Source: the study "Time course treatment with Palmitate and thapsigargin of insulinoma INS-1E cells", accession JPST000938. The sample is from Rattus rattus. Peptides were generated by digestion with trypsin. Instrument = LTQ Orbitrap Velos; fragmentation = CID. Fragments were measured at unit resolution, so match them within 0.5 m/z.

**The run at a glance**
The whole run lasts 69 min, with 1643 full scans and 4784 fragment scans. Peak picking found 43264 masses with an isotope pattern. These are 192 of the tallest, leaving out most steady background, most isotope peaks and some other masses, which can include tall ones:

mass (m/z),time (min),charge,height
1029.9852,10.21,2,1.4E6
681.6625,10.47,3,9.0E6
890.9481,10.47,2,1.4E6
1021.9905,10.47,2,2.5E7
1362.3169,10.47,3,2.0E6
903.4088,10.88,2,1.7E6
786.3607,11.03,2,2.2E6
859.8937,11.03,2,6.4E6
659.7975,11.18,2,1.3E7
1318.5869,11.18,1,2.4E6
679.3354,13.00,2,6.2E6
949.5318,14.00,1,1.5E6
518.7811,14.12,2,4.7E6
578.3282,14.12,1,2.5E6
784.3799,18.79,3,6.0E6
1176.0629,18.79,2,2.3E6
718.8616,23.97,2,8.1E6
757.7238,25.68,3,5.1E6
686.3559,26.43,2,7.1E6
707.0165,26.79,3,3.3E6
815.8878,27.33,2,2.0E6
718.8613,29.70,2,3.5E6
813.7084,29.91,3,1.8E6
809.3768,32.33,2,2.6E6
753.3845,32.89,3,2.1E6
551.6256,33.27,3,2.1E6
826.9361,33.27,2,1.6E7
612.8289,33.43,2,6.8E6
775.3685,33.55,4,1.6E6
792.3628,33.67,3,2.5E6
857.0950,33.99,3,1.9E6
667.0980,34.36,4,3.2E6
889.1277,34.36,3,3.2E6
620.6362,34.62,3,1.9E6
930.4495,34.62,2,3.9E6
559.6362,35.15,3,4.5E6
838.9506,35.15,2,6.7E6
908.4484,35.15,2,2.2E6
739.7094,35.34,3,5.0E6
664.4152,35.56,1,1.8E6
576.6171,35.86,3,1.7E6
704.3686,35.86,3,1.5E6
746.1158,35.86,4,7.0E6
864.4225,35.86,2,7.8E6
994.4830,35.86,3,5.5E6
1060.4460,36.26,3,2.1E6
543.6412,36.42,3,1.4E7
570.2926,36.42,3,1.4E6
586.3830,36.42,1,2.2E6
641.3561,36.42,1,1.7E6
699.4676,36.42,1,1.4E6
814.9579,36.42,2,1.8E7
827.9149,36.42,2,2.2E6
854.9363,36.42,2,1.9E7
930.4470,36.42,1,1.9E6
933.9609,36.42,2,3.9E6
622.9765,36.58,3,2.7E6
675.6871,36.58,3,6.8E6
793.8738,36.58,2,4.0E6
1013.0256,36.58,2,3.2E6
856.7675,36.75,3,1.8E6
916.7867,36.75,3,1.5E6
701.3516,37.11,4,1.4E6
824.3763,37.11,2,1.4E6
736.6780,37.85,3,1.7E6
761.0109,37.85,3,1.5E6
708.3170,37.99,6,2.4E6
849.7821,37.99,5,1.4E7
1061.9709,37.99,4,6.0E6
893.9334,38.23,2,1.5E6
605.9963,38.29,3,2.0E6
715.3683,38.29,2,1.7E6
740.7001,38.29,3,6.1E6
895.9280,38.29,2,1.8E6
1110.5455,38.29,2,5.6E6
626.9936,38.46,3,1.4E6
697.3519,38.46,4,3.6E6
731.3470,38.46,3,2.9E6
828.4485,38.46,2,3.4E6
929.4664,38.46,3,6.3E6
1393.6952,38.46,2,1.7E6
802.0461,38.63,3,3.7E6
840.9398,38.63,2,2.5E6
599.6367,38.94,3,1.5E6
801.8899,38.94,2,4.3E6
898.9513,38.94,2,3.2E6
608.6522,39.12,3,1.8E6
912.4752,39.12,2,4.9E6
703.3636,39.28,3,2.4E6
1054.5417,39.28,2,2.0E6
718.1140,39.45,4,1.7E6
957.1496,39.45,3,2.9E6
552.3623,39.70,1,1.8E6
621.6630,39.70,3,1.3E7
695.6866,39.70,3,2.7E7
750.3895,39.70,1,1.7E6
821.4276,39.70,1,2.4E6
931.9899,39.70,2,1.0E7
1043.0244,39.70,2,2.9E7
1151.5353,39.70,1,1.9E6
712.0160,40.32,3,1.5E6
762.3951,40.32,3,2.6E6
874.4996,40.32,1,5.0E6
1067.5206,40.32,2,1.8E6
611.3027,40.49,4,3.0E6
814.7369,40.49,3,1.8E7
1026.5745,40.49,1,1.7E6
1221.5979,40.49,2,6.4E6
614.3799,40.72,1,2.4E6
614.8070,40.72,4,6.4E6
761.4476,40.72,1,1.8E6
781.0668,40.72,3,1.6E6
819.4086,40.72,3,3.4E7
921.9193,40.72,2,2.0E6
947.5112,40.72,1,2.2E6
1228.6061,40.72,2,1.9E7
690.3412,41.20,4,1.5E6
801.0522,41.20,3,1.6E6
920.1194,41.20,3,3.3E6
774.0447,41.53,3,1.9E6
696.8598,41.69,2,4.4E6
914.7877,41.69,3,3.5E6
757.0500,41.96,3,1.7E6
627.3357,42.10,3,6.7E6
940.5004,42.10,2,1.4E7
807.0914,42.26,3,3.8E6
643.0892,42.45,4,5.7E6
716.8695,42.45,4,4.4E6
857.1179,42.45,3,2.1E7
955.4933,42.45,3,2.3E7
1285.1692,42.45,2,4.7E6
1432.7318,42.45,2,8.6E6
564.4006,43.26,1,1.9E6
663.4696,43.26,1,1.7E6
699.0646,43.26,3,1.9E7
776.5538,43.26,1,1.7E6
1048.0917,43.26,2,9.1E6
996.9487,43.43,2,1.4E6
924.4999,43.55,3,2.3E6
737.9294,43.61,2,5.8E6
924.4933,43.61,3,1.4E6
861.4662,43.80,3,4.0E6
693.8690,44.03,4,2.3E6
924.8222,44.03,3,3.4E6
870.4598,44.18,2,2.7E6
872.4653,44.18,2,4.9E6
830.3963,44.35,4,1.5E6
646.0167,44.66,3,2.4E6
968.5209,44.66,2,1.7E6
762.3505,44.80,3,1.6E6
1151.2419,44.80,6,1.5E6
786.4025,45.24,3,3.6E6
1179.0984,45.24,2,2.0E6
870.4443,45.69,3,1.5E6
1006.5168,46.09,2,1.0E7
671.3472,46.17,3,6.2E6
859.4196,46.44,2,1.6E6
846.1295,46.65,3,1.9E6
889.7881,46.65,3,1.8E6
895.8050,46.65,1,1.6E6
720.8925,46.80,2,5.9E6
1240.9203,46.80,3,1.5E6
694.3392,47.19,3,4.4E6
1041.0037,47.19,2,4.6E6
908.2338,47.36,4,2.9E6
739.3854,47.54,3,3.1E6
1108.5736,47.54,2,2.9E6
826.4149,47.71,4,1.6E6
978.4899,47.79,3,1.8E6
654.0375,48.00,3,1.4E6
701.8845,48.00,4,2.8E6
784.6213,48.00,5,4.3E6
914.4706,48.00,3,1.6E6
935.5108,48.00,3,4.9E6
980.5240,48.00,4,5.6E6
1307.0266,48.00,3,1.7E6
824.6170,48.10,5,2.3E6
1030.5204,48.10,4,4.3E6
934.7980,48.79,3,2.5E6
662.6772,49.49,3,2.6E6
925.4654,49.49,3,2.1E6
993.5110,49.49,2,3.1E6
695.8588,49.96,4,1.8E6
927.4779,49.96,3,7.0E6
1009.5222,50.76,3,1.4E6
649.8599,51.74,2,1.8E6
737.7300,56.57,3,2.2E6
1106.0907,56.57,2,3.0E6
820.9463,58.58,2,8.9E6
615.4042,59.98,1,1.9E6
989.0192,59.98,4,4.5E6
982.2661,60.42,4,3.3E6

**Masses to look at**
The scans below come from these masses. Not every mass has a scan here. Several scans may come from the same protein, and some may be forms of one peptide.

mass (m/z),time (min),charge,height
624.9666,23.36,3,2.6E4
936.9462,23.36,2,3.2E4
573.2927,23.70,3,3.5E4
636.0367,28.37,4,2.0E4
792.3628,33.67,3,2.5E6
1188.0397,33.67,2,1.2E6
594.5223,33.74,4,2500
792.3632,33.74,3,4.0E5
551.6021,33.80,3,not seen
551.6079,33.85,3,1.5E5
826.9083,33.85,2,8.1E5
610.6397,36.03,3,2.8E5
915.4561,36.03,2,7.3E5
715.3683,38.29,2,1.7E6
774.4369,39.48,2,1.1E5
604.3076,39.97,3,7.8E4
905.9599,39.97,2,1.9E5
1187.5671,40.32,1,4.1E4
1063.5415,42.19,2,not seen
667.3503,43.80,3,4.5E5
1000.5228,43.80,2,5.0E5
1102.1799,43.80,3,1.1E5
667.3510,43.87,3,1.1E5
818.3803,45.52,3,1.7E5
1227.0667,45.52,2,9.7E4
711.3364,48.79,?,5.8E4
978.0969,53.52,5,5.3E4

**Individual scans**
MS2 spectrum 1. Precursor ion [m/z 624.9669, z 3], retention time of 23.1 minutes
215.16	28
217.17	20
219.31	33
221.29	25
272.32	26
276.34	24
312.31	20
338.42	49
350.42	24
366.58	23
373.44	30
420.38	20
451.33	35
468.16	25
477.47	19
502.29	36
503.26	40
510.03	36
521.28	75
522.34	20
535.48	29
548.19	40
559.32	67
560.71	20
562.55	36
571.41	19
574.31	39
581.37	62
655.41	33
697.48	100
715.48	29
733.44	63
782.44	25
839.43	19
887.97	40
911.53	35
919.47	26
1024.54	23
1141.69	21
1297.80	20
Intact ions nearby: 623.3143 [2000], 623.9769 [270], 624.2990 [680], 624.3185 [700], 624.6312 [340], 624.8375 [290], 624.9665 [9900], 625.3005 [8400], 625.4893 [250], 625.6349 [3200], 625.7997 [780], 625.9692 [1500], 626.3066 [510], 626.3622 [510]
Leading candidate: (+304.21)-DFSQGDSVSSGETPR (secure, 99%)
Matched peaks: 272.32 = y2; 373.44 = y3; 420.38 = b1; 502.29 = y4; 521.28 = b7 2+; 559.32 = y5; 733.44 = y7; 782.44 = b4; 839.43 = b5; 919.47 = y9; 1024.54 = b7-NH3

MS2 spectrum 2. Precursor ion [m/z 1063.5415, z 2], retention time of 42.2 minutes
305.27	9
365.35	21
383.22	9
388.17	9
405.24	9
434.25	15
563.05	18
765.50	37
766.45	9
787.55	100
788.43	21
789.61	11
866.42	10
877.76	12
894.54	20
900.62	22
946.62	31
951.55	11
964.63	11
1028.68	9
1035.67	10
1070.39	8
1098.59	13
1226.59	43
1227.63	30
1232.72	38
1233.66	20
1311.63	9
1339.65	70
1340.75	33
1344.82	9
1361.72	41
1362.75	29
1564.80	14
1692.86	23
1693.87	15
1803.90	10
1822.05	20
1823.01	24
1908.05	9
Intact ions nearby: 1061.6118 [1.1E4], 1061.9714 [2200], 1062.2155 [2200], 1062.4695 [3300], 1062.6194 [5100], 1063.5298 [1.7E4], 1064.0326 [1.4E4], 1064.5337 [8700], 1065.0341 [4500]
Leading candidate: (+304.21)-EESDEGFQIPATITER (probable, 90%)
Matched peaks: 388.17 = y3-NH3; 405.24 = y3; 434.25 = b1; 765.50 = b4; 766.45 = b4 isotope; 787.55 = y7; 788.43 = y7 isotope; 866.42 = a5; 894.54 = b5; 900.62 = y8; 951.55 = b6; 1028.68 = y9; 1070.39 = a7; 1098.59 = b7; 1226.59 = b8; 1227.63 = b8 isotope; 1232.72 = y11; 1233.66 = y11 isotope; 1339.65 = b9; 1340.75 = b9 isotope; 1344.82 = y12-NH3; 1361.72 = y12; 1362.75 = y12 isotope; 1692.86 = y15; 1693.87 = y15 isotope

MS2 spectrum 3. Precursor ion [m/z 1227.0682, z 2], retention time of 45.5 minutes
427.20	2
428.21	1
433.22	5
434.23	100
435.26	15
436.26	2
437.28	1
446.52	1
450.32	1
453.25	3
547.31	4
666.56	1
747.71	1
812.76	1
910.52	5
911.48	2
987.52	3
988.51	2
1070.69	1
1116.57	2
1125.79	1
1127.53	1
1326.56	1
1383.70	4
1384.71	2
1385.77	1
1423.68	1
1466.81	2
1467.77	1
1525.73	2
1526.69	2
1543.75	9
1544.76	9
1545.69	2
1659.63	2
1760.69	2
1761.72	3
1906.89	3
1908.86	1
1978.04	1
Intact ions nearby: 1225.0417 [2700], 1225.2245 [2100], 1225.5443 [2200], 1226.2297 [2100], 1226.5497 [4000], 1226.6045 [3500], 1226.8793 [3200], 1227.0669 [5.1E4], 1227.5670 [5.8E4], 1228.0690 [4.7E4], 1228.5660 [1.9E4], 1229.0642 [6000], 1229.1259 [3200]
Leading candidate: (+304.21)-ELFTDC(+57.02)GPLESSSLC(+57.02)DYR (probable, 90%)
Matched peaks: 434.23 = b1; 453.25 = y3; 547.31 = b2; 910.52 = b5; 911.48 = b5 isotope; 987.52 = y8; 988.51 = y8 isotope; 1383.70 = y12; 1384.71 = y12 isotope; 1466.81 = b10; 1467.77 = b10 isotope; 1525.73 = y13-H2O; 1543.75 = y13; 1544.76 = y13 isotope; 1906.89 = y16

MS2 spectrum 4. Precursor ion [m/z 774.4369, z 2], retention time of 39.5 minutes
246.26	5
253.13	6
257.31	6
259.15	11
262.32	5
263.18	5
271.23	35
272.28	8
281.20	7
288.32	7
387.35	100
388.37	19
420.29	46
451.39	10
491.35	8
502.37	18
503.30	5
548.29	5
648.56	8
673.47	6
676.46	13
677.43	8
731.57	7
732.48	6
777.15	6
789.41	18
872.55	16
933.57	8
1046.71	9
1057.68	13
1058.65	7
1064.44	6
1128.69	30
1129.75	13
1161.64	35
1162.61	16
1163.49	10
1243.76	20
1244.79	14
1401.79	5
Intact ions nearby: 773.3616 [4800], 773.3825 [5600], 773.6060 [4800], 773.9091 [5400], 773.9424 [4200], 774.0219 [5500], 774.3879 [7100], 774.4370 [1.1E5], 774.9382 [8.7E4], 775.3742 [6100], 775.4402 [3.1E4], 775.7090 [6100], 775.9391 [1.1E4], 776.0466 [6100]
Leading candidate: (+304.21)-DAGQISGLN(+0.98)VLR (secure, 99%)
Matched peaks: 271.23 = y2-NH3; 288.32 = y2; 387.35 = y3; 388.37 = y3 isotope; 420.29 = b1; 491.35 = b2; 502.37 = y4; 503.30 = y4 isotope; 548.29 = b3; 648.56 = a4; 676.46 = b4; 789.41 = b5; 872.55 = y8; 933.57 = b7; 1046.71 = b8; 1057.68 = y10; 1058.65 = y10 isotope; 1128.69 = y11; 1129.75 = y11 isotope; 1161.64 = b9; 1162.61 = b9 isotope; 1243.76 = b10-NH3; 1244.79 = b10-NH3 isotope

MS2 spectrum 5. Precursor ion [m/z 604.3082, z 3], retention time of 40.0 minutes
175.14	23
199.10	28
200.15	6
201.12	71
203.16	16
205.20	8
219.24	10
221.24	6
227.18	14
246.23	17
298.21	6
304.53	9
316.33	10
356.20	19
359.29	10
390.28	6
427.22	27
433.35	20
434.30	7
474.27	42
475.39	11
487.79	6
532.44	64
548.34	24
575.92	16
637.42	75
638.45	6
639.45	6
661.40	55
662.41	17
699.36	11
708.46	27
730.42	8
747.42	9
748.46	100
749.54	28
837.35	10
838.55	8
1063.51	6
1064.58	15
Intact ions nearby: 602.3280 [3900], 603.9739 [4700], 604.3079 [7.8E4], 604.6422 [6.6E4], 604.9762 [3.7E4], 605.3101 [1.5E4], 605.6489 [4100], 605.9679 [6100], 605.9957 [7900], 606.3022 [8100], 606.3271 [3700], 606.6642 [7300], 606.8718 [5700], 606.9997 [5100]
Leading candidate: (+304.21)-QDLSPEEAYDLAR (secure, 99%)
Matched peaks: 175.14 = y1; 246.23 = y2; 359.29 = y3; 433.35 = b1; 434.30 = b1 isotope; 474.27 = y4; 475.39 = y4 isotope; 487.79 = b6 2+; 532.44 = y9 2+; 548.34 = b2; 575.92 = y10 2+; 637.42 = y5; 638.45 = y5 isotope; 661.40 = b3; 662.41 = b3 isotope; 708.46 = y6; 730.42 = b4-H2O; 748.46 = b4; 749.54 = b4 isotope; 837.35 = y7; 1063.51 = y9

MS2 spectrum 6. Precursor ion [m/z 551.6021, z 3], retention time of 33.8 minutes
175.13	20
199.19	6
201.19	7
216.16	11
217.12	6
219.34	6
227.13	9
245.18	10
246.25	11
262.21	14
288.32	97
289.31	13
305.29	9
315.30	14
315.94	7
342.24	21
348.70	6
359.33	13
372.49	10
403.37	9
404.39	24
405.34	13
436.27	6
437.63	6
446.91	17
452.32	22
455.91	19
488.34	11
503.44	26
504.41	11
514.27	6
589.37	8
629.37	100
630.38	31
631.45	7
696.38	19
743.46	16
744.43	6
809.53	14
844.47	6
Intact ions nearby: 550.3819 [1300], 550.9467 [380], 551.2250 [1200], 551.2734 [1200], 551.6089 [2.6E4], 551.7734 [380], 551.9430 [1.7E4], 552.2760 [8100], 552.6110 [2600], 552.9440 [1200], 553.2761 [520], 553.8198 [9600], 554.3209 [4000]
Leading candidate: (+304.21)-M(+15.99)EDLTNPEDIR (probable, 90%)
Matched peaks: 175.13 = y1; 288.32 = y2; 315.30 = y5 2+; 348.70 = b3 2+; 372.49 = y6 2+; 403.37 = y3; 446.91 = b5-H2O 2+; 452.32 = b1; 455.91 = b5 2+; 514.27 = y4-H2O; 629.37 = y5; 630.38 = y5 isotope; 696.38 = b3; 743.46 = y6; 744.43 = y6 isotope; 809.53 = b4; 844.47 = y7

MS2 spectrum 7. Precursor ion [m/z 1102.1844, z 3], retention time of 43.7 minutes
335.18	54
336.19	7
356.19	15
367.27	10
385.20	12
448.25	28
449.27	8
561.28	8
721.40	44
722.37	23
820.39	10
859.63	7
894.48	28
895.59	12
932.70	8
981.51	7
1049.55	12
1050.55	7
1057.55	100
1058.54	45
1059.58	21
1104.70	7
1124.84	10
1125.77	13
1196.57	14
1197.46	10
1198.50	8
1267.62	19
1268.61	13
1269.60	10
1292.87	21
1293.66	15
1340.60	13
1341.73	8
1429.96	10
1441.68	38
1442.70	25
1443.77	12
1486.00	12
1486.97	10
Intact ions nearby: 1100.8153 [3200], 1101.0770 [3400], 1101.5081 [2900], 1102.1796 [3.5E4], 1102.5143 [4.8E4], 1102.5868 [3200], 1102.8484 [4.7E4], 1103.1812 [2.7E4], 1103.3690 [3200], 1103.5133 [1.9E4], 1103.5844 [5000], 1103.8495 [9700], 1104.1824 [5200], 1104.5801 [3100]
Leading candidate: (+304.21)-NM(+15.99)NTLYPDATPEELQAM(+15.99)DNVC(+57.02)IIC(+57.02)R (secure, 99%)
Matched peaks: 335.18 = y2; 448.25 = y3; 449.27 = y3 isotope; 561.28 = y4; 721.40 = y5; 722.37 = y5 isotope; 820.39 = y6; 894.48 = b5; 895.59 = b5 isotope; 932.70 = y15 2+; 1049.55 = y8; 1050.55 = y8 isotope; 1057.55 = b6; 1058.54 = b6 isotope; 1124.84 = y19 2+; 1196.57 = y9; 1197.46 = y9 isotope; 1267.62 = y10; 1268.61 = y10 isotope; 1292.87 = b20 2+; 1340.60 = b9; 1341.73 = b9 isotope; 1441.68 = b10; 1442.70 = b10 isotope; 1486.00 = b23 2+

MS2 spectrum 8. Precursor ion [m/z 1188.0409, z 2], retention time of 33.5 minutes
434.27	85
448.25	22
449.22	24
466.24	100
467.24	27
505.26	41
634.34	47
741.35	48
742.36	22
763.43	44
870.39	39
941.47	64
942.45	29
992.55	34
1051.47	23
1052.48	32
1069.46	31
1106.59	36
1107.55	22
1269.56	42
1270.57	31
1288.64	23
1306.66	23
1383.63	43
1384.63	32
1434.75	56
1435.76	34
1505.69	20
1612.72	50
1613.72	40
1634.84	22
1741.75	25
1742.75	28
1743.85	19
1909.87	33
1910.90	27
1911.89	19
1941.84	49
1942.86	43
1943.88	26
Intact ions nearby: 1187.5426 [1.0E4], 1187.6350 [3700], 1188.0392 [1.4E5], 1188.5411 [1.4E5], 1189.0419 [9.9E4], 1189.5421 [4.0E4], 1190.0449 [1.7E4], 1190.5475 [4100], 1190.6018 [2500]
Leading candidate: (+304.21)-EAEETQNSLQAEC(+57.02)DQYR (secure, 99%)
Matched peaks: 434.27 = b1; 448.25 = y3-H2O; 449.22 = y3-NH3; 466.24 = y3; 467.24 = y3 isotope; 505.26 = b2; 634.34 = b3; 741.35 = y5; 742.36 = y5 isotope; 763.43 = b4; 870.39 = y6; 941.47 = y7; 942.45 = y7 isotope; 992.55 = b6; 1051.47 = y8-H2O; 1052.48 = y8-NH3; 1069.46 = y8; 1106.59 = b7; 1107.55 = b7 isotope; 1269.56 = y10; 1270.57 = y10 isotope; 1288.64 = b9-H2O; 1306.66 = b9; 1383.63 = y11; 1384.63 = y11 isotope; 1434.75 = b10; 1435.76 = b10 isotope; 1505.69 = b11; 1612.72 = y13; 1613.72 = y13 isotope; 1634.84 = b12; 1741.75 = y14; 1742.75 = y14 isotope; 1909.87 = b14; 1910.90 = b14 isotope; 1941.84 = y16; 1942.86 = y16 isotope

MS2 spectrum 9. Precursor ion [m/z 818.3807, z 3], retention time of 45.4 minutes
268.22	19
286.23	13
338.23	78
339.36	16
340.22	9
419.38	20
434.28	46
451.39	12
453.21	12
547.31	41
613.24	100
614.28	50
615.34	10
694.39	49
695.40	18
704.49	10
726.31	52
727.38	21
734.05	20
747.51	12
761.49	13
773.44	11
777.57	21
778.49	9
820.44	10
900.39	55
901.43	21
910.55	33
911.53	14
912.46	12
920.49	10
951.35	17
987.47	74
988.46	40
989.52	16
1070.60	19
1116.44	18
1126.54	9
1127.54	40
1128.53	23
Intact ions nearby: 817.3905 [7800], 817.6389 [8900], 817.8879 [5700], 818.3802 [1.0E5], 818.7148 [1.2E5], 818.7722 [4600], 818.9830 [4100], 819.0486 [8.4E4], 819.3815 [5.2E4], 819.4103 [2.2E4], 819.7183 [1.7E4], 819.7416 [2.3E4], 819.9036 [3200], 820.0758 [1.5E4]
The same neutral mass as scan 3, at another charge and at about the same time. Recurring here: scan 3's b1, b2, b5, y3 and y8.
Leading candidate: (+304.21)-ELFTDC(+57.02)GPLESSSLC(+57.02)DYR (secure, 99%)
Matched peaks: 338.23 = y2; 434.28 = b1; 453.21 = y3; 547.31 = b2; 613.24 = y4; 614.28 = y4 isotope; 694.39 = b3; 695.40 = b3 isotope; 726.31 = y5; 727.38 = y5 isotope; 734.05 = b10 2+; 777.57 = b11 2+; 900.39 = y7; 901.43 = y7 isotope; 910.55 = b5; 911.53 = b5 isotope; 987.47 = y8; 988.46 = y8 isotope; 1070.60 = b6; 1116.44 = y9; 1127.54 = b7; 1128.53 = b7 isotope

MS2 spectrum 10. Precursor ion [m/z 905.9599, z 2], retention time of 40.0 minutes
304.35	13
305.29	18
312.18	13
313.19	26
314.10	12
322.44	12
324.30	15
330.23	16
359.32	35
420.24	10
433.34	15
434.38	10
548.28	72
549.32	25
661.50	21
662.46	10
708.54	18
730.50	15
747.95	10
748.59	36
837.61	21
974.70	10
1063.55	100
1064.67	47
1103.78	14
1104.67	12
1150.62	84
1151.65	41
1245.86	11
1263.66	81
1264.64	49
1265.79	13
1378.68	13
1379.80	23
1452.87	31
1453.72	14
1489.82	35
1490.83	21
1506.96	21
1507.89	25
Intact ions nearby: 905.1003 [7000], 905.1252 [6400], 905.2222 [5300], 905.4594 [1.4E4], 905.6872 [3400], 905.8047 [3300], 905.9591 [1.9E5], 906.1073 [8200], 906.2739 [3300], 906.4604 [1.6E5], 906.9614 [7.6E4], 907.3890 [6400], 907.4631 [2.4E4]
The same neutral mass as scan 5, in a different charge state and at about the same time. The peaks in common include that scan's b1, b2, b3, b4, y3, y6, y7 and y9.
Leading candidate: (+304.21)-QDLSPEEAYDLAR (secure, 99%)
Matched peaks: 359.32 = y3; 433.34 = b1; 548.28 = b2; 549.32 = b2 isotope; 661.50 = b3; 662.46 = b3 isotope; 708.54 = y6; 730.50 = b4-H2O; 748.59 = b4; 837.61 = y7; 974.70 = b6; 1063.55 = y9; 1064.67 = y9 isotope; 1150.62 = y10; 1151.65 = y10 isotope; 1263.66 = y11; 1264.64 = y11 isotope; 1378.68 = y12; 1452.87 = b10; 1453.72 = b10 isotope

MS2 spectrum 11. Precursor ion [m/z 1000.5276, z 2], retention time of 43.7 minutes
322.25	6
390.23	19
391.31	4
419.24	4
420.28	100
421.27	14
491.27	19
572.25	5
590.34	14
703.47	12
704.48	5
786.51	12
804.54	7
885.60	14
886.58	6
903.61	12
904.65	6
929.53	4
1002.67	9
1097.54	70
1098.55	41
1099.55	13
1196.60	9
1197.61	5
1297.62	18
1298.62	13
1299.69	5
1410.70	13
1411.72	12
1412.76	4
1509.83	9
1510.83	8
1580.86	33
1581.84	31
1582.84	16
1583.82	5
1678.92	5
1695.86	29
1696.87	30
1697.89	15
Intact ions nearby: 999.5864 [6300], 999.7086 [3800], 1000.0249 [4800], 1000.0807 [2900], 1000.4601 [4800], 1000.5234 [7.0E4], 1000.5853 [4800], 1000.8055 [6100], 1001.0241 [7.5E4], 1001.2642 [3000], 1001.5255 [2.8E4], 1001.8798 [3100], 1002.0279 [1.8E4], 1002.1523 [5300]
Leading candidate: (+304.21)-N(+0.98)AVITVPAYFNDSQR (secure, 98%)
Matched peaks: 390.23 = y3; 391.31 = y3 isotope; 420.28 = b1; 421.27 = b1 isotope; 491.27 = b2; 572.25 = b3-H2O; 590.34 = b3; 703.47 = b4; 704.48 = b4 isotope; 786.51 = b5-H2O; 804.54 = b5; 885.60 = b6-H2O; 903.61 = b6; 904.65 = b6 isotope; 929.53 = y7; 1097.54 = y9; 1098.55 = y9 isotope; 1196.60 = y10; 1197.61 = y10 isotope; 1297.62 = y11; 1298.62 = y11 isotope; 1410.70 = y12; 1411.72 = y12 isotope; 1509.83 = y13; 1510.83 = y13 isotope; 1580.86 = y14; 1581.84 = y14 isotope

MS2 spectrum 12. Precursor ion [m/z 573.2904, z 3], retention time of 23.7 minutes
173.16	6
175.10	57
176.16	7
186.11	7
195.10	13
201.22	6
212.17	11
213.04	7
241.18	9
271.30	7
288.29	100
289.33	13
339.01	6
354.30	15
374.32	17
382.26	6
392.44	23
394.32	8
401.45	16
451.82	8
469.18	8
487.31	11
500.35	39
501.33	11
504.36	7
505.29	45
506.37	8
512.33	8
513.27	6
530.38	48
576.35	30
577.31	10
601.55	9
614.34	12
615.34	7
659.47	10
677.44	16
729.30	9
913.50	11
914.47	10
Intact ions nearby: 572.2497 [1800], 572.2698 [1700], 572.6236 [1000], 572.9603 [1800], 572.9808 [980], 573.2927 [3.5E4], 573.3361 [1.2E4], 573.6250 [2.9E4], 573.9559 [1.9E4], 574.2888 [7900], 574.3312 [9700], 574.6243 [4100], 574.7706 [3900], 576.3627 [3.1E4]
Leading candidate: (+304.21)-M(+15.99)NYSDAIEWLR (uncertain, 55%) or (+304.21)-GDSSVYC(+57.02)RSLNR (outside chance, 5%) or another sequence or form (uncertain, 40%)
Matched peaks for the first candidate: 175.10 = y1; 271.30 = y2-NH3; 288.29 = y2; 394.32 = y6 2+; 451.82 = y7 2+; 729.30 = b3

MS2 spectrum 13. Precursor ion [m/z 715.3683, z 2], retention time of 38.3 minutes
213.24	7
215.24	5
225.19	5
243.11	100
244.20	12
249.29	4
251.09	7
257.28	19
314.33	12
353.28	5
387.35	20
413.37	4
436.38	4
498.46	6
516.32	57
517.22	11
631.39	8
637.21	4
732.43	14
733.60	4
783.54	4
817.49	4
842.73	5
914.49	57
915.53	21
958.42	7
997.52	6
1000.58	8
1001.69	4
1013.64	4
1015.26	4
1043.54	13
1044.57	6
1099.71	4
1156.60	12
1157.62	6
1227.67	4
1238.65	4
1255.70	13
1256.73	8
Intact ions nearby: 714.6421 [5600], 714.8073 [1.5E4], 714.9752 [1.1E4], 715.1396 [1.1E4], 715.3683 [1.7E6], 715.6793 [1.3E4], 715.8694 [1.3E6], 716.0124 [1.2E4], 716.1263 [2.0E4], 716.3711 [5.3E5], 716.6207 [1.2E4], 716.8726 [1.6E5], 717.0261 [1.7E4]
Leading candidate: (+42.01)-AEAVERTDELVR (secure, 99%)
Matched peaks: 215.24 = a2; 225.19 = b2-H2O; 243.11 = b2; 257.28 = y2-NH3; 314.33 = b3; 387.35 = y3; 413.37 = b4; 498.46 = y4-H2O; 516.32 = y4; 517.22 = y4 isotope; 631.39 = y5; 732.43 = y6; 733.60 = y6 isotope; 914.49 = b8; 915.53 = b8 isotope; 1000.58 = y8-NH3; 1001.69 = y8-NH3 isotope; 1043.54 = b9; 1044.57 = b9 isotope; 1099.71 = y9-NH3; 1156.60 = b10; 1157.62 = b10 isotope; 1227.67 = a11; 1238.65 = b11-NH3; 1255.70 = b11; 1256.73 = b11 isotope

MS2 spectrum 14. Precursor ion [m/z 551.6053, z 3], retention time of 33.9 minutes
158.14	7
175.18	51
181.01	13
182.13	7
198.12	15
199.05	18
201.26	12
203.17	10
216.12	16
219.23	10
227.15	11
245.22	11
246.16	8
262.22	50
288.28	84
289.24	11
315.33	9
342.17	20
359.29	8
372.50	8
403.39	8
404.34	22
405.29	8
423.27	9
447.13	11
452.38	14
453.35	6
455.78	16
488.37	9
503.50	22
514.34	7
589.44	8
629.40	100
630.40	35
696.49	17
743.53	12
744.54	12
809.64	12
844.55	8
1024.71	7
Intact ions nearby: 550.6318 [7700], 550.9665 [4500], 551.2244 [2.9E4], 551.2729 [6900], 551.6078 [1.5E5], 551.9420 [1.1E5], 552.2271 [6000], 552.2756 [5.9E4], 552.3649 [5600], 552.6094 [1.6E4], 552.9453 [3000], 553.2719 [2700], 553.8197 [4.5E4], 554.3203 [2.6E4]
The same precursor as scan 6 and at about the same time. Shared peaks include scan 6's y1, y2, y3, y5, y5 2+, y6, y6 2+ and y7.
Leading candidate: (+304.21)-M(+15.99)EDLTNPEDIR (secure, 99%)
Matched peaks: 158.14 = y1-NH3; 175.18 = y1; 288.28 = y2; 315.33 = y5 2+; 372.50 = y6 2+; 403.39 = y3; 447.13 = b5-H2O 2+; 452.38 = b1; 455.78 = b5 2+; 514.34 = y4-H2O; 629.40 = y5; 630.40 = y5 isotope; 696.49 = b3; 743.53 = y6; 809.64 = b4; 844.55 = y7; 1024.71 = b6

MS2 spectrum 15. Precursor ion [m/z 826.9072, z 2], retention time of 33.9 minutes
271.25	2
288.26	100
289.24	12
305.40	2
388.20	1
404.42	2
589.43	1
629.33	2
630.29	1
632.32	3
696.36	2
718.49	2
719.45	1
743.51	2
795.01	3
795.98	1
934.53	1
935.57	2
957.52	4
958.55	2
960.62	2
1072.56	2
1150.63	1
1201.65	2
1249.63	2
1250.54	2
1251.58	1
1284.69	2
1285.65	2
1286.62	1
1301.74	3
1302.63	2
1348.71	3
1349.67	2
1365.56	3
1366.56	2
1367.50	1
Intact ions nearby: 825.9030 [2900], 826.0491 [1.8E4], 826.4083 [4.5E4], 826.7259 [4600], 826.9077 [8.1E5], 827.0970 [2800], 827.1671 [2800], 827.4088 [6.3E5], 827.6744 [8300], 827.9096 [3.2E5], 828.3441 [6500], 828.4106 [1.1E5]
Leading candidate: (+304.21)-M(+15.99)EDLTNPEDIR (secure, 99%)
Matched peaks: 288.26 = y2; 629.33 = y5; 630.29 = y5 isotope; 957.52 = y8; 958.55 = y8 isotope; 1348.71 = b9-NH3; 1349.67 = b9-NH3 isotope; 1365.56 = b9; 1366.56 = b9 isotope

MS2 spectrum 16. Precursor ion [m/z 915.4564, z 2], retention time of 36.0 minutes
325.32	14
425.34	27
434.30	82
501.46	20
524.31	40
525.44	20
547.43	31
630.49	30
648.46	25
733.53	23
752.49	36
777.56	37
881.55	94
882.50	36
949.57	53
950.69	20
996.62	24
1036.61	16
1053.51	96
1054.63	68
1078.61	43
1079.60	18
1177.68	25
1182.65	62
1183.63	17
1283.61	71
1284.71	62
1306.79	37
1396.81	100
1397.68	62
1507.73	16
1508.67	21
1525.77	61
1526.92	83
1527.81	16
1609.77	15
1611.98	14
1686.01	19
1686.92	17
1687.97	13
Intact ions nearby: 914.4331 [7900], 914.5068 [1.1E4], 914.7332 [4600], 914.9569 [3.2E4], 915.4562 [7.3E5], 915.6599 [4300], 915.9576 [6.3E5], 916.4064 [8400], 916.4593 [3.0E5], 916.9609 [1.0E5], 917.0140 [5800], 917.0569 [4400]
Leading candidate: (+304.21)-EITEGDEVEVYSR (secure, 99%)
Matched peaks: 425.34 = y3; 434.30 = b1; 524.31 = y4; 547.43 = b2; 630.49 = b3-H2O; 648.46 = b3; 752.49 = y6; 777.56 = b4; 881.55 = y7; 882.50 = y7 isotope; 949.57 = b6; 950.69 = b6 isotope; 996.62 = y8; 1036.61 = y9-NH3; 1053.51 = y9; 1054.63 = y9 isotope; 1078.61 = b7; 1079.60 = b7 isotope; 1177.68 = b8; 1182.65 = y10; 1183.63 = y10 isotope; 1283.61 = y11; 1284.71 = y11 isotope; 1306.79 = b9; 1396.81 = y12; 1397.68 = y12 isotope

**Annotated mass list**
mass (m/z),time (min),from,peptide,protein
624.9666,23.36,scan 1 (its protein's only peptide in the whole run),(+304.21)-DFSQGDSVSSGETPR,Rpap3 (rests on one peptide)
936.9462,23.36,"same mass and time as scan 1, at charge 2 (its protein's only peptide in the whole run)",(+304.21)-DFSQGDSVSSGETPR,Rpap3 (rests on one peptide)
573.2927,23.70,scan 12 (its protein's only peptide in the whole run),(+304.21)-M(+15.99)NYSDAIEWLR (uncertain),"Nars1, if the peptide is right (rests on one peptide)"
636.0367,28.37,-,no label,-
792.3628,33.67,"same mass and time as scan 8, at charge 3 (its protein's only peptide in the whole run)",(+304.21)-EAEETQNSLQAEC(+57.02)DQYR,Rrbp1 (rests on one peptide)
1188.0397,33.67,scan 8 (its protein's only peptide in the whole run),(+304.21)-EAEETQNSLQAEC(+57.02)DQYR,Rrbp1 (rests on one peptide)
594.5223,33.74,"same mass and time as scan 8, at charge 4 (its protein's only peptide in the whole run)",(+304.21)-EAEETQNSLQAEC(+57.02)DQYR,Rrbp1 (rests on one peptide)
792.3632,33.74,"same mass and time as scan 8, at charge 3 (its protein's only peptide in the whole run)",(+304.21)-EAEETQNSLQAEC(+57.02)DQYR,Rrbp1 (rests on one peptide)
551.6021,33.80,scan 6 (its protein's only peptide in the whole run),(+304.21)-M(+15.99)EDLTNPEDIR,Bms1 (rests on one peptide)
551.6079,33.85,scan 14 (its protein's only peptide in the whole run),(+304.21)-M(+15.99)EDLTNPEDIR,Bms1 (rests on one peptide)
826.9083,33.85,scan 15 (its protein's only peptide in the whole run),(+304.21)-M(+15.99)EDLTNPEDIR,Bms1 (rests on one peptide)
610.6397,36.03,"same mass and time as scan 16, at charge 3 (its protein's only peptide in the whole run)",(+304.21)-EITEGDEVEVYSR,Fxr2 (rests on one peptide)
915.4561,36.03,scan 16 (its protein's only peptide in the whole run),(+304.21)-EITEGDEVEVYSR,Fxr2 (rests on one peptide)
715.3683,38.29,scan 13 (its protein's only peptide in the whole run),(+42.01)-AEAVERTDELVR,Wdr91 (rests on one peptide)
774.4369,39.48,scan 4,(+304.21)-DAGQISGLN(+0.98)VLR,Hspa9
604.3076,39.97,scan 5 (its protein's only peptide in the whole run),(+304.21)-QDLSPEEAYDLAR,Psmb8 (rests on one peptide)
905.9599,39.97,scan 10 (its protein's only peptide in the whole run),(+304.21)-QDLSPEEAYDLAR,Psmb8 (rests on one peptide)
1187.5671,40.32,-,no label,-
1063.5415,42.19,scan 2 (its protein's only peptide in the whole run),(+304.21)-EESDEGFQIPATITER,Dclk1 (rests on one peptide)
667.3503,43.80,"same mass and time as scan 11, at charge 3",(+304.21)-N(+0.98)AVITVPAYFNDSQR,Hspa9 (or a close relative)
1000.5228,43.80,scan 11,(+304.21)-N(+0.98)AVITVPAYFNDSQR,Hspa9 (or a close relative)
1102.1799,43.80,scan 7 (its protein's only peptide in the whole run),(+304.21)-NM(+15.99)NTLYPDATPEELQAM(+15.99)DNVC(+57.02)IIC(+57.02)R,Syvn1 (rests on one peptide)
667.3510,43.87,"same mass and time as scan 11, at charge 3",(+304.21)-N(+0.98)AVITVPAYFNDSQR,Hspa9 (or a close relative)
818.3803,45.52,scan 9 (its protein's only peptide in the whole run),(+304.21)-ELFTDC(+57.02)GPLESSSLC(+57.02)DYR,Clcn3 (rests on one peptide)
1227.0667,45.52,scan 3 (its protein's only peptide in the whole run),(+304.21)-ELFTDC(+57.02)GPLESSSLC(+57.02)DYR,Clcn3 (rests on one peptide)
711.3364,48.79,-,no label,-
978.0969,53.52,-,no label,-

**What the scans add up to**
- Scans 4 and 11: 2 peptides of Stress-70 protein, mitochondrial (Hspa9, P48721, Rattus norvegicus). These scans cover residues 188-202 and 207-218 of its 679 residues. 1 of the peptides could also come from a close relative.